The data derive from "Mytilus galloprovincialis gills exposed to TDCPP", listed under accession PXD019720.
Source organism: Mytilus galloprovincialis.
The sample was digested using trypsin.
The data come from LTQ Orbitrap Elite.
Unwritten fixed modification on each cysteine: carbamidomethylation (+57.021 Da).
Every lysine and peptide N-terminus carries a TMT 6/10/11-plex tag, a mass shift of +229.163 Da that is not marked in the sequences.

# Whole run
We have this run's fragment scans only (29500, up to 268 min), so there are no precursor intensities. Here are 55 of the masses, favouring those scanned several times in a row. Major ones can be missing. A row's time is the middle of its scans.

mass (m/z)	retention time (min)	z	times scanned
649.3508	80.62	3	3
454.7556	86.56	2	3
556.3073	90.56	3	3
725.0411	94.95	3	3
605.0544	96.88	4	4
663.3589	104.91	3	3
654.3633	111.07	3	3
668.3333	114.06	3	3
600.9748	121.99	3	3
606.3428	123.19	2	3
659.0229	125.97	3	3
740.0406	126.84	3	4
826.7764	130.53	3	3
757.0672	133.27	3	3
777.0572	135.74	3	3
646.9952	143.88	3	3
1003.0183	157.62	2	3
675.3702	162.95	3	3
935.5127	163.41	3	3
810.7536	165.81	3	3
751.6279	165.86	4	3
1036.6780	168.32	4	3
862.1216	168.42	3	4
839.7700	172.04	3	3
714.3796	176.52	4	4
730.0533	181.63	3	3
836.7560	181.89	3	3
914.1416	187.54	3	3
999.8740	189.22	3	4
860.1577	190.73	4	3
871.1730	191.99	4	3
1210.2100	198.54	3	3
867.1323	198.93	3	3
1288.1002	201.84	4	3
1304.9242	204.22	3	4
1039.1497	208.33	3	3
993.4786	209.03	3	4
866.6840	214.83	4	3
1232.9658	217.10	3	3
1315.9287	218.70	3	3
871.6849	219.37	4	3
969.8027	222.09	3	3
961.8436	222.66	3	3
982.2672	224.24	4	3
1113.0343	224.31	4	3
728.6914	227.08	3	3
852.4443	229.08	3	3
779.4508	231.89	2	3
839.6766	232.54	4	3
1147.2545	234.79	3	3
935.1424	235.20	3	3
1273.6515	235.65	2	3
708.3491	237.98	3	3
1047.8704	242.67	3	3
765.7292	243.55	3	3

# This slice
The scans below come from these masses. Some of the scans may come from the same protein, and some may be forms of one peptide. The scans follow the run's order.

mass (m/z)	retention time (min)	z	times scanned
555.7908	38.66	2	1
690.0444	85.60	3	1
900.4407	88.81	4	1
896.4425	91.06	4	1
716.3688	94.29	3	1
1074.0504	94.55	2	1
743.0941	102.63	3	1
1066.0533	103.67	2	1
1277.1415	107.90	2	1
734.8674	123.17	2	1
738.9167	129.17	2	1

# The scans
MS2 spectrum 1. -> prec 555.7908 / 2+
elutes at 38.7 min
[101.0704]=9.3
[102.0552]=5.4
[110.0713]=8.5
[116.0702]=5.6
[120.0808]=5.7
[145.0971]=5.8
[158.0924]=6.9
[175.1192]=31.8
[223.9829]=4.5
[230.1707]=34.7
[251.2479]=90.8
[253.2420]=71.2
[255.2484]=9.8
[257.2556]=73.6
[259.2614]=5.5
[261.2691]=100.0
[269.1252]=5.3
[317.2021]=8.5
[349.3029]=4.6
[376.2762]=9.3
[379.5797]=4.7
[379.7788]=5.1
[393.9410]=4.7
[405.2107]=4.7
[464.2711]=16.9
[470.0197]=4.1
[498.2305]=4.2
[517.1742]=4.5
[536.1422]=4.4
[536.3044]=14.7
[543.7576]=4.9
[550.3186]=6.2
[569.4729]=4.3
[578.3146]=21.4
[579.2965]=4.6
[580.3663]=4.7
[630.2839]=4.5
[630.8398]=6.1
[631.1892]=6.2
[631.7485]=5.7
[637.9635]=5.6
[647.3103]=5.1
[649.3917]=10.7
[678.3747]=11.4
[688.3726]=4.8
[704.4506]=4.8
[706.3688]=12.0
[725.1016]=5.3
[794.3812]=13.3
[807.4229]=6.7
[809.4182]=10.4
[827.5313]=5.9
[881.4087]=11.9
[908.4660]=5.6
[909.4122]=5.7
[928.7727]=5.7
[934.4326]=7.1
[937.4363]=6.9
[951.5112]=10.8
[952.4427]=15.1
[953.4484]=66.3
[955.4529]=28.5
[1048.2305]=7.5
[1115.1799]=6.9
Putative peptide: SFNQTER (very high)
Protein: Caspase family p20 domain-containing protein (MGAL_10B021956, A0A8B6H770)
Matched peaks: 230.1707 = whole tag | 175.1192 = y1 | 578.3146 = b3 | 464.2711 = b2 | 794.3812 = y6 | 706.3688 = b4 | 678.3747 = a4 | 101.0704 = Q immonium | 317.2021 = b1 | 158.0924 = y1-17 | 807.4229 = b5 | 550.3186 = a3 | 120.0808 = F immonium | 102.0552 = E immonium | 647.3103 = y5 | 405.2107 = y3 | 630.2839 = y5-17

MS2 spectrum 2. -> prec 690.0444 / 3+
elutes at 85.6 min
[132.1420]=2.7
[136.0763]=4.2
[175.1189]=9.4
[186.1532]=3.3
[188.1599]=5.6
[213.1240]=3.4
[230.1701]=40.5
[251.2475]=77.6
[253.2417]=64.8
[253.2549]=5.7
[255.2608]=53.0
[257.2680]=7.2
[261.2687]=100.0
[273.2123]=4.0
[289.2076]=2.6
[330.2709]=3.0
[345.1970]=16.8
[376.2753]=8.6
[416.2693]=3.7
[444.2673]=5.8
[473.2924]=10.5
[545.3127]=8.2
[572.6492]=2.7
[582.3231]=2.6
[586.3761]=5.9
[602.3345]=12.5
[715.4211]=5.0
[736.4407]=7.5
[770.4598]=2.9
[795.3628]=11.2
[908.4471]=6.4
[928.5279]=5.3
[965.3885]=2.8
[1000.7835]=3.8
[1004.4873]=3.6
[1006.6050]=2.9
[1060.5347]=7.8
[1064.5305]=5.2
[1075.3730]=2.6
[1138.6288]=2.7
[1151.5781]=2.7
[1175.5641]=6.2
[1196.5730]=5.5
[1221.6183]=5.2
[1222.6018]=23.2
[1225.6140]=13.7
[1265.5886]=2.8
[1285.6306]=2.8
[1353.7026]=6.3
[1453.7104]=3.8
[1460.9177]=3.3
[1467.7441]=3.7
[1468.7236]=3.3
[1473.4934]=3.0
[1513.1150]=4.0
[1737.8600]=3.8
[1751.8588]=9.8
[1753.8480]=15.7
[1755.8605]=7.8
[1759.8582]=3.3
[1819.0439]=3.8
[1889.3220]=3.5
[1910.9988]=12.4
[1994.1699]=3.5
Putative peptide: DVTGISEEDCKK (high)
Protein: Glucose-methanol-choline oxidoreductase N-terminal domain-containing protein (MGAL_10B090091, A0A8B6D4D5)
Matched peaks: 230.1701 = whole tag | 345.1970 = b1 | 602.3345 = b4 | 376.2753 = y1 | 545.3127 = b3 | 1060.5347 = b8 | 1353.7026 = y7 | 1175.5641 = b9 | 444.2673 = b2 | 715.4211 = b5 | 416.2693 = a2

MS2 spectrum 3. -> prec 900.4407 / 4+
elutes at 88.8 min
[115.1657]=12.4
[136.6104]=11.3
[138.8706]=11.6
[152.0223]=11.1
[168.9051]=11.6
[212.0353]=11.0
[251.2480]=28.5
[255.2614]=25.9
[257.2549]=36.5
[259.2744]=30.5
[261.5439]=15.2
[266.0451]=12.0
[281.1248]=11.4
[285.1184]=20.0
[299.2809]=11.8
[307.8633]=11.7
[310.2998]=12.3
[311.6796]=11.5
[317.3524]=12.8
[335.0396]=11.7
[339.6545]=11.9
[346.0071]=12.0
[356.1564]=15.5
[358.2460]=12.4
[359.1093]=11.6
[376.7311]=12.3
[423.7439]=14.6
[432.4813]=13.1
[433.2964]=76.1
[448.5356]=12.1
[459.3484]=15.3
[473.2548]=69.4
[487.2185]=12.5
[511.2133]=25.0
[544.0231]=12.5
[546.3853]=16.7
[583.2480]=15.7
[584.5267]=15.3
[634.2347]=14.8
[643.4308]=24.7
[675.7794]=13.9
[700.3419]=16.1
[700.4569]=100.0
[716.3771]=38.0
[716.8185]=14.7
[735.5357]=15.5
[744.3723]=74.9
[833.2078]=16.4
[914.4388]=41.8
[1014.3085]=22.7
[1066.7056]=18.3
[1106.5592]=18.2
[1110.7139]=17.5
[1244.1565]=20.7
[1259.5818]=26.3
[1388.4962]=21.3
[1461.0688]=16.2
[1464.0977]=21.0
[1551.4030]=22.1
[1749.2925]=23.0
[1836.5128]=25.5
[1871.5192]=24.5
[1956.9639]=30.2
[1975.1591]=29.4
Putative peptide: AGDP[Oxidation]GTP[Oxidation]GPP[Oxidation]GESGTQGERGEQGFP[Oxidation]GNAGPIGK (very low)
Protein: Collagen, type I, alpha (MGAL_10B045976, A0A8B6F890), if the peptide is right
Matched peaks: 700.4569 = y5 | 433.2964 = y2 | 744.3723 = b6 | 473.2548 = b3 | 914.4388 = b8 | 716.3771 = a6 | 643.4308 = y4 | 285.1184 = internal P[Oxidation]GN | 546.3853 = y3 | 356.1564 = internal P[Oxidation]GNA

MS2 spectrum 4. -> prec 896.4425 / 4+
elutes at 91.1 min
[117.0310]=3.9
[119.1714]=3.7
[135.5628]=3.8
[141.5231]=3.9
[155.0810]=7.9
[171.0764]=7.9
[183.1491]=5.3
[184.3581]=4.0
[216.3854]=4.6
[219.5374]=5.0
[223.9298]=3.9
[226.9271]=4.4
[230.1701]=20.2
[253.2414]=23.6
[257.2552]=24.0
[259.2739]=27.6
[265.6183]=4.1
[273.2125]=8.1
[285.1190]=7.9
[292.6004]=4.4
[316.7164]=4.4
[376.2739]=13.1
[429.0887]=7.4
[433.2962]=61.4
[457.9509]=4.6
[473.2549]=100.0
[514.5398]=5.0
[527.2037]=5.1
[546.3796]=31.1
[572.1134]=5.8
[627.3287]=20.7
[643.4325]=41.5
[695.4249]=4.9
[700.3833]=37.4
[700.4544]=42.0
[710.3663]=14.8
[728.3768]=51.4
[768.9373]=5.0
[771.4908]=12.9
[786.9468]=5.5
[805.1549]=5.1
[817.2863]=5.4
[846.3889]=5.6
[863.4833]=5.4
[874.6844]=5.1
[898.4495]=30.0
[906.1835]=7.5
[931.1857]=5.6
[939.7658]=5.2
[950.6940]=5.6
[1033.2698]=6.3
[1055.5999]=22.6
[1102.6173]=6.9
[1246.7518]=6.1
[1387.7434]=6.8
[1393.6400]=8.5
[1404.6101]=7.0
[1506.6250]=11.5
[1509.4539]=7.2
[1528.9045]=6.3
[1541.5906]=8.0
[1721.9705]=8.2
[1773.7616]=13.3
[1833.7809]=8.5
Putative peptide: AGDPGTP[Oxidation]GPP[Oxidation]GESGTQGERGEQGFP[Oxidation]GNAGPIGK (very low)
Protein: Collagen, type I, alpha (MGAL_10B045976, A0A8B6F890), if the peptide is right
Matched peaks: 473.2549 = b3 | 433.2962 = y2 | 728.3768 = b6 | 700.4544 = y5 | 643.4325 = y4 | 700.3833 = a6 | 546.3796 = y3 | 898.4495 = b8 | 1055.5999 = y9 | 627.3287 = b5 | 230.1701 = whole tag | 710.3663 = b6-18 | 376.2739 = y1 | 771.4908 = y6 | 273.2125 = a1 | 285.1190 = internal P[Oxidation]GN | 155.0810 = internal PG | 171.0764 = internal P[Oxidation]G | 1387.7434 = y12

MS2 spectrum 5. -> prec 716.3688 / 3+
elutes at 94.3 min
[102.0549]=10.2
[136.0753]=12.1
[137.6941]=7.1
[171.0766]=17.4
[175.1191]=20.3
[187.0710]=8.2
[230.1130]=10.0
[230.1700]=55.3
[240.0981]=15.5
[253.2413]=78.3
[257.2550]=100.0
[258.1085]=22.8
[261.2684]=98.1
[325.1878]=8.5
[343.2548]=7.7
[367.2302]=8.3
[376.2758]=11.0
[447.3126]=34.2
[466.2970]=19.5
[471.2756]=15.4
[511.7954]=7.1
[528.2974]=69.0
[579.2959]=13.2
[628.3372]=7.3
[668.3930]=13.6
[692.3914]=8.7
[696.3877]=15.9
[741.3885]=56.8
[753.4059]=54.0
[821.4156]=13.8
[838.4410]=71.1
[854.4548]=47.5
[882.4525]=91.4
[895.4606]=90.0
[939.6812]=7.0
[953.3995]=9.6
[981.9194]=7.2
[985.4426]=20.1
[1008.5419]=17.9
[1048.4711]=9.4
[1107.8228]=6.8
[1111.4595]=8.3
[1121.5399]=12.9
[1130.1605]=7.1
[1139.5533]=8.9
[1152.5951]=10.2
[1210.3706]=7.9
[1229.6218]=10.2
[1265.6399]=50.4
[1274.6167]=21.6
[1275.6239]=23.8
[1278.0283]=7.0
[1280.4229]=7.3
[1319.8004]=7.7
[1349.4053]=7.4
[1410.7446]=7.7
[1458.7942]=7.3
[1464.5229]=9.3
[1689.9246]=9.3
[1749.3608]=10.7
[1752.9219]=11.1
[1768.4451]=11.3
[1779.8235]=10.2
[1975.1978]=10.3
Putative peptide: GPSGPAGEP[Oxidation]GSLGPP[Oxidation]GPIGER (moderate)
Protein: Collagen, type I, alpha (MGAL_10B045976, A0A8B6F890), if the peptide is right
Matched peaks: 882.4525 = b8 | 895.4606 = y9 | 838.4410 = y8 | 528.2974 = b4 | 741.3885 = y7 | 230.1700 = whole tag | 753.4059 = b7 | 1265.6399 = y13 | 854.4548 = a8 | 258.1085 = internal AGE | 175.1191 = y1 | 1008.5419 = y10 | 171.0766 = internal P[Oxidation]G | 696.3877 = b6 | 240.0981 = internal AGE-18 | 471.2756 = b3 | 821.4156 = y8-17 | 668.3930 = a6 | 1121.5399 = b11-18 | 102.0549 = E immonium | 1152.5951 = y12 | 1139.5533 = b11 | 325.1878 = internal GPIG | 187.0710 = internal GE | 628.3372 = y6

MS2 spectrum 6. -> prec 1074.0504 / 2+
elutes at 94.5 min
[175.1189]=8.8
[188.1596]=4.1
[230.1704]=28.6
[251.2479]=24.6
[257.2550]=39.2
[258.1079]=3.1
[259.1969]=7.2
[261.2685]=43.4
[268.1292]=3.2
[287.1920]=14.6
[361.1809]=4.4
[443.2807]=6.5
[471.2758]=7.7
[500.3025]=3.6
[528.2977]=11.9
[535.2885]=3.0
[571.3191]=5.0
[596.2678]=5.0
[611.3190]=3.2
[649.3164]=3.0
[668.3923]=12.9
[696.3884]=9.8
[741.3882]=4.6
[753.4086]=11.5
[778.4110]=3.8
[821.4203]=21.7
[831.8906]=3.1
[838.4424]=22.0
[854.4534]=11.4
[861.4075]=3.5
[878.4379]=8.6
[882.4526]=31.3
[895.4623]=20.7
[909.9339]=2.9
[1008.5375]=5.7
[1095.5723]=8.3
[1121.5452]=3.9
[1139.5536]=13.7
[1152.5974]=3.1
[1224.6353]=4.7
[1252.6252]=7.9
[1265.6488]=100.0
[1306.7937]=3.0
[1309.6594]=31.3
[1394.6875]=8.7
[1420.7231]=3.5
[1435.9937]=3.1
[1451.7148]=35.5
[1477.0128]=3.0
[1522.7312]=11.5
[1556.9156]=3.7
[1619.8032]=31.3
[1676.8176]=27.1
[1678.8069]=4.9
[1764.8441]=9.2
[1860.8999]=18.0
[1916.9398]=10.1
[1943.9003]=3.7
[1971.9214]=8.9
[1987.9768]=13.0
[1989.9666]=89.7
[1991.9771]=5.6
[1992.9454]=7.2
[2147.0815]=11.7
Putative peptide: GPSGPAGEP[Oxidation]GSLGPP[Oxidation]GPIGER (moderate)
Protein: Collagen, type I, alpha (MGAL_10B045976, A0A8B6F890), if the peptide is right
Matched peaks: 1265.6488 = y13 | 1451.7148 = y15 | 1309.6594 = b13 | 882.4526 = b8 | 1619.8032 = y17 | 230.1704 = whole tag | 1676.8176 = y18 | 838.4424 = y8 | 821.4203 = y8-17 | 895.4623 = y9 | 1860.8999 = y20 | 287.1920 = b1 | 1139.5536 = b11 | 668.3923 = a6 | 528.2977 = b4 | 2147.0815 = prec | 753.4086 = b7 | 1522.7312 = y16 | 854.4534 = a8 | 696.3884 = b6 | 175.1189 = y1 | 1394.6875 = y14 | 878.4379 = y9-17 | 1095.5723 = y11 | 1252.6252 = b12 | 471.2758 = b3 | 259.1969 = a1 | 443.2807 = a3 | 1008.5375 = y10 | 571.3191 = y5 | 1224.6353 = a12 | 741.3882 = y7 | 361.1809 = y3 | 1121.5452 = b11-18 | 500.3025 = a4 | 611.3190 = y6-17 | 268.1292 = internal GPP[Oxidation] | 1152.5974 = y12 | 258.1079 = internal AGE | 535.2885 = internal PP[Oxidation]GPIG

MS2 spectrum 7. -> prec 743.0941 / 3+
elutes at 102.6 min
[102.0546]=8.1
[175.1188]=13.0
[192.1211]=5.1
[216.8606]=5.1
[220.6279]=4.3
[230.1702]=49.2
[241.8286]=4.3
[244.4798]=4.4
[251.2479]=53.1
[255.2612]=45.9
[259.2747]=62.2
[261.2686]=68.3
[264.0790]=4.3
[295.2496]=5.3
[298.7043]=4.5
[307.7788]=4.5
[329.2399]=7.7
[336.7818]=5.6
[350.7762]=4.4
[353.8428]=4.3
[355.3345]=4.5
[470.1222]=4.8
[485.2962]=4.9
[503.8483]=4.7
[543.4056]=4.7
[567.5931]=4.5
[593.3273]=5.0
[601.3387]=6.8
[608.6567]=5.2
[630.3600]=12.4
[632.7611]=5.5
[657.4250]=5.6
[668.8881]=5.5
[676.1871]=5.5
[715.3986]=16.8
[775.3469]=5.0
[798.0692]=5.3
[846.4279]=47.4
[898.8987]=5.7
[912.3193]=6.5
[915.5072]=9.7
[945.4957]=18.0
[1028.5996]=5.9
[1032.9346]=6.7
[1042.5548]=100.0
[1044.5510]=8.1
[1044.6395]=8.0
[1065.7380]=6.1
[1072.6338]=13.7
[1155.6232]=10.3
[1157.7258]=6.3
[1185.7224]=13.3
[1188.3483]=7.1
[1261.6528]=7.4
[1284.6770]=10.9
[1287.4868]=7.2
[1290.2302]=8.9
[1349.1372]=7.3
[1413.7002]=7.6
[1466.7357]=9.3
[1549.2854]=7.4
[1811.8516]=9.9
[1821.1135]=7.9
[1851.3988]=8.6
Putative peptide: VKQEEIPVSEGAEVVR (very high)
Protein: Caspase family p20 domain-containing protein (MGAL_10B021956, A0A8B6H770)
Matched peaks: 1042.5548 = y10 | 230.1702 = whole tag | 846.4279 = y8 | 945.4957 = y9 | 1072.6338 = b5 | 1185.7224 = b6 | 175.1188 = y1 | 630.3600 = y6 | 1284.6770 = y12 | 1155.6232 = y11 | 102.0546 = E immonium | 1044.6395 = a5 | 329.2399 = b1 | 1413.7002 = y13 | 1157.7258 = a6

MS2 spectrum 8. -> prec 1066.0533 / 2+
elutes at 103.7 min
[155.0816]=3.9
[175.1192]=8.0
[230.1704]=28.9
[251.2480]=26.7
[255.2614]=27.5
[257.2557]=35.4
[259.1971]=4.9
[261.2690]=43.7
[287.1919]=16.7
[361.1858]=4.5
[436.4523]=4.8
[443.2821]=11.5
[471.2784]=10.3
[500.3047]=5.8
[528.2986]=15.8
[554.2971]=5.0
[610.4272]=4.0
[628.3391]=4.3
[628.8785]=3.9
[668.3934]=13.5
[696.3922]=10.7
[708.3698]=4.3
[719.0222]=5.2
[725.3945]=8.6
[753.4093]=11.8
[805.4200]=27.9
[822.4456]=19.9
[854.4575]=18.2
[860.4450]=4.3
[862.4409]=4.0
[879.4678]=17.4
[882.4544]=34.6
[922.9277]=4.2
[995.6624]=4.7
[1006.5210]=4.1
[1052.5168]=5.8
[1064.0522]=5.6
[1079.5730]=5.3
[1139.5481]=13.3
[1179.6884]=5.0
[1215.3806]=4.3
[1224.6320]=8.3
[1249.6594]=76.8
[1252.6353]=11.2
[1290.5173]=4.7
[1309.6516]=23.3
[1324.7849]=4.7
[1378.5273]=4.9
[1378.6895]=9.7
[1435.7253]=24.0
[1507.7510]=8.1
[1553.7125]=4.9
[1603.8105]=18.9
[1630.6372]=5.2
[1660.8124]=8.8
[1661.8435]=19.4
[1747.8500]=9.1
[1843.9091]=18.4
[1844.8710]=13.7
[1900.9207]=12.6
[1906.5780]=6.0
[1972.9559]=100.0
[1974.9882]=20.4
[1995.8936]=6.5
Putative peptide: GPSGPAGEP[Oxidation]GSLGPPGPIGER (moderate)
Protein: Collagen, type I, alpha (MGAL_10B045976, A0A8B6F890), if the peptide is right
Matched peaks: 1249.6594 = y13 | 882.4544 = b8 | 230.1704 = whole tag | 805.4200 = y8-17 | 1435.7253 = y15 | 1309.6516 = b13 | 822.4456 = y8 | 1603.8105 = y17 | 854.4575 = a8 | 879.4678 = y9 | 287.1919 = b1 | 528.2986 = b4 | 668.3934 = a6 | 1139.5481 = b11 | 753.4093 = b7 | 443.2821 = a3 | 1252.6353 = b12 | 696.3922 = b6 | 471.2784 = b3 | 1378.6895 = y14 | 1747.8500 = y19 | 1660.8124 = y18 | 725.3945 = y7 | 175.1192 = y1 | 500.3047 = a4 | 1052.5168 = b10 | 1079.5730 = y11 | 554.2971 = y5-17 | 259.1971 = a1 | 361.1858 = y3 | 708.3698 = y7-17 | 628.3391 = y6 | 862.4409 = y9-17 | 155.0816 = internal GP

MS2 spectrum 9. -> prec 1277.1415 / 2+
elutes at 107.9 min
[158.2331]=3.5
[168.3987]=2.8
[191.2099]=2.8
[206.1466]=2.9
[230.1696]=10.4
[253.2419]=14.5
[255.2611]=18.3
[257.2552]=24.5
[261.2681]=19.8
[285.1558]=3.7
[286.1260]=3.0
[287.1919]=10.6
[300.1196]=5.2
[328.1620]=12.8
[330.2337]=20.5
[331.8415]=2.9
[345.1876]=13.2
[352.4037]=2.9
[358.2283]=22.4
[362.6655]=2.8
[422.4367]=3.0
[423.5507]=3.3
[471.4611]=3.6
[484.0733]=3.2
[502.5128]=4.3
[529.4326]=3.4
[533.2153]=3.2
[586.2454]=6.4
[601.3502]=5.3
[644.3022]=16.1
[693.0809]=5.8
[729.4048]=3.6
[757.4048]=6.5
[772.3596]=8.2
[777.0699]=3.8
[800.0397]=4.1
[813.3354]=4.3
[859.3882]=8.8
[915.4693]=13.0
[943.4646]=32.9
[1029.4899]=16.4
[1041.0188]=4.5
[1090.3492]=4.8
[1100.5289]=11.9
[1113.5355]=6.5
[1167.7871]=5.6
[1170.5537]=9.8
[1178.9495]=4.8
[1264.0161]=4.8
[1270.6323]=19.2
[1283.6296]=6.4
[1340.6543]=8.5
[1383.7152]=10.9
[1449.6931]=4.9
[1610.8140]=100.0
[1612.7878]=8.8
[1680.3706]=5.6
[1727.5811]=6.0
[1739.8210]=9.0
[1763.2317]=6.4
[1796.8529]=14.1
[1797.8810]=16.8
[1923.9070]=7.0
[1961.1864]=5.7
Putative peptide: GAP[Oxidation]GTQGEP[Oxidation]GGIGLAGISGAP[Oxidation]GEP[Oxidation]GR (moderate)
Protein: Collagen, type I, alpha (MGAL_10B045976, A0A8B6F890), if the peptide is right
Matched peaks: 1610.8140 = y18 | 943.4646 = b8 | 358.2283 = b2 | 330.2337 = a2 | 1270.6323 = y14 | 1029.4899 = y11 | 644.3022 = y6 | 1796.8529 = y20 | 345.1876 = y3 | 915.4693 = a8 | 328.1620 = y3-17 | 1100.5289 = y12 | 1383.7152 = y15 | 287.1919 = b1 | 230.1696 = whole tag | 1170.5537 = b11 | 859.3882 = y9 | 1340.6543 = b13 | 772.3596 = y8 | 757.4048 = b6 | 1113.5355 = b10 | 1283.6296 = b12 | 586.2454 = internal P[Oxidation]GTQGE | 300.1196 = internal GEP[Oxidation] | 285.1558 = internal GGIG | 729.4048 = a6

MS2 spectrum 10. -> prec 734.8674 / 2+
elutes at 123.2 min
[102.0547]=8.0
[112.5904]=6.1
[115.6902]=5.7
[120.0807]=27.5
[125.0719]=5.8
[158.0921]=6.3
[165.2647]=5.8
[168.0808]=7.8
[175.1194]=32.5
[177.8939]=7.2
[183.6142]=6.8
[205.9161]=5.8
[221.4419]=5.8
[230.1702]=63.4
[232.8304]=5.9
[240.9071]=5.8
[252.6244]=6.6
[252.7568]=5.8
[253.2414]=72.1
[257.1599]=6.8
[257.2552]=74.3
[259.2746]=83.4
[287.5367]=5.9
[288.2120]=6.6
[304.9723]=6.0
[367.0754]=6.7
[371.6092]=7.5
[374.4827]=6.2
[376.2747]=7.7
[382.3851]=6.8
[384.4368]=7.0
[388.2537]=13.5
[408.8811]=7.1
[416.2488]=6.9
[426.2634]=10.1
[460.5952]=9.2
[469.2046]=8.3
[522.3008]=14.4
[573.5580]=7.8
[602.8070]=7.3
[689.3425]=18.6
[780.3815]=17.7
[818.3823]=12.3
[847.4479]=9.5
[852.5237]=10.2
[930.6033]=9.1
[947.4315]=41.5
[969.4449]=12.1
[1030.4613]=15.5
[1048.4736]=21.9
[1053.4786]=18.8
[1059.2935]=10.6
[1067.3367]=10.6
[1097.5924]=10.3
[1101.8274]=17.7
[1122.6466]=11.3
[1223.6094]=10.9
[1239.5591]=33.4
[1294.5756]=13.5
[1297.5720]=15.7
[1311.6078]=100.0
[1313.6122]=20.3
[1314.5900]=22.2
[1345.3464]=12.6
Putative peptide: WGTDEETFVR (very high)
Protein: Annexin (MGAL_10B023205, A0A8B6D3G0)
Matched peaks: 230.1702 = whole tag | 947.4315 = b6 | 175.1194 = y1 | 120.0807 = F immonium | 1048.4736 = b7 | 1053.4786 = y9 | 689.3425 = b4 | 780.3815 = y6 | 1030.4613 = b7-18 | 522.3008 = y4 | 388.2537 = a1 | 818.3823 = b5 | 102.0547 = E immonium | 416.2488 = b1 | 257.1599 = y2-17 | 158.0921 = y1-17

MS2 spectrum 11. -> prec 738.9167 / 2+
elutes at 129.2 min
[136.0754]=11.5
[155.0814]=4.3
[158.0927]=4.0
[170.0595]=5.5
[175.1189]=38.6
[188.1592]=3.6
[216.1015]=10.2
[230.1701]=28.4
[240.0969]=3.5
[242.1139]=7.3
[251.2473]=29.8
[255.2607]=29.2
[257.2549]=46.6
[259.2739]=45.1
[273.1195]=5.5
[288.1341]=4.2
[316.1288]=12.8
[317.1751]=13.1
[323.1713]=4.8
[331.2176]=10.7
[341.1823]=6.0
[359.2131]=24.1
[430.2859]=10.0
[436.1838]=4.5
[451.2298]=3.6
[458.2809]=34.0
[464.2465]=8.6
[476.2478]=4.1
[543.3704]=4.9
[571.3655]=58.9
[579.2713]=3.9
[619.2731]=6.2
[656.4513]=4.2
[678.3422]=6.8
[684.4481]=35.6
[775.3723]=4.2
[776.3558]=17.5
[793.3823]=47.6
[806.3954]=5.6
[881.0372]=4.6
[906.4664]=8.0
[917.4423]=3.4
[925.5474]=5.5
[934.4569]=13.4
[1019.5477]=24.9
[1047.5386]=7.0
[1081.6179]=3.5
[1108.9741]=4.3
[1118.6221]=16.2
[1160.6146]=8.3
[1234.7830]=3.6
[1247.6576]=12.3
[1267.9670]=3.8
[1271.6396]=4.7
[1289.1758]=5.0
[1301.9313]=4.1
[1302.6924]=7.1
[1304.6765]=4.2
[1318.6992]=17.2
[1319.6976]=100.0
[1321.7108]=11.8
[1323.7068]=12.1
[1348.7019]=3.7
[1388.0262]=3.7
Putative peptide: EVLIPGSVYDR (very high)
Protein: Regulator of nonsense transcripts 1 (MGAL_10B032222, A0A8B6E947)
Matched peaks: 571.3655 = b3 | 793.3823 = y7 | 175.1189 = y1 | 684.4481 = b4 | 458.2809 = b2 | 230.1701 = whole tag | 1019.5477 = y9 | 359.2131 = b1 | 776.3558 = y7-17 | 1118.6221 = y10 | 136.0754 = Y immonium | 331.2176 = a1 | 430.2859 = a2 | 906.4664 = y8 | 242.1139 = internal PGS | 619.2731 = internal PGSVYD | 341.1823 = internal PGSV | 273.1195 = y2-17 | 925.5474 = b7 | 543.3704 = a3 | 436.1838 = y3-17 | 155.0814 = internal PG | 775.3723 = y7-18 | 656.4513 = a4 | 158.0927 = y1-17

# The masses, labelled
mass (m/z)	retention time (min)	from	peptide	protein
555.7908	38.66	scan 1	SFNQTER	Caspase family p20 domain-containing protein (A0A8B6H770)
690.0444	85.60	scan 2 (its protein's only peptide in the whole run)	DVTGISEEDCKK	Glucose-methanol-choline oxidoreductase N-terminal domain-containing protein (A0A8B6D4D5) (rests on one peptide)
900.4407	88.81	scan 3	AGDP[Oxidation]GTP[Oxidation]GPP[Oxidation]GESGTQGERGEQGFP[Oxidation]GNAGPIGK (only a guess)	Collagen, type I, alpha (A0A8B6F890), if the peptide is right
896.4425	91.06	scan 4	AGDPGTP[Oxidation]GPP[Oxidation]GESGTQGERGEQGFP[Oxidation]GNAGPIGK (only a guess)	Collagen, type I, alpha (A0A8B6F890), if the peptide is right
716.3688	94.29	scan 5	GPSGPAGEP[Oxidation]GSLGPP[Oxidation]GPIGER (uncertain)	Collagen, type I, alpha (A0A8B6F890), if the peptide is right
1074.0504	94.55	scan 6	GPSGPAGEP[Oxidation]GSLGPP[Oxidation]GPIGER (uncertain)	Collagen, type I, alpha (A0A8B6F890), if the peptide is right
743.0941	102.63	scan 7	VKQEEIPVSEGAEVVR	Caspase family p20 domain-containing protein (A0A8B6H770)
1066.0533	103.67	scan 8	GPSGPAGEP[Oxidation]GSLGPPGPIGER (uncertain)	Collagen, type I, alpha (A0A8B6F890), if the peptide is right
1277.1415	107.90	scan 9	GAP[Oxidation]GTQGEP[Oxidation]GGIGLAGISGAP[Oxidation]GEP[Oxidation]GR (uncertain)	Collagen, type I, alpha (A0A8B6F890), if the peptide is right
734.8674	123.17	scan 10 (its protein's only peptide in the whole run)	WGTDEETFVR	Annexin (A0A8B6D3G0) (rests on one peptide)
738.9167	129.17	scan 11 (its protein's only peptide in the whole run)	EVLIPGSVYDR	Regulator of nonsense transcripts 1 (A0A8B6E947) (rests on one peptide)

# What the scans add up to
- Scans 1 and 7: 2 peptides of Caspase family p20 domain-containing protein (MGAL_10B021956, A0A8B6H770). These scans cover residues 163-178 and 197-203 of its 329 residues.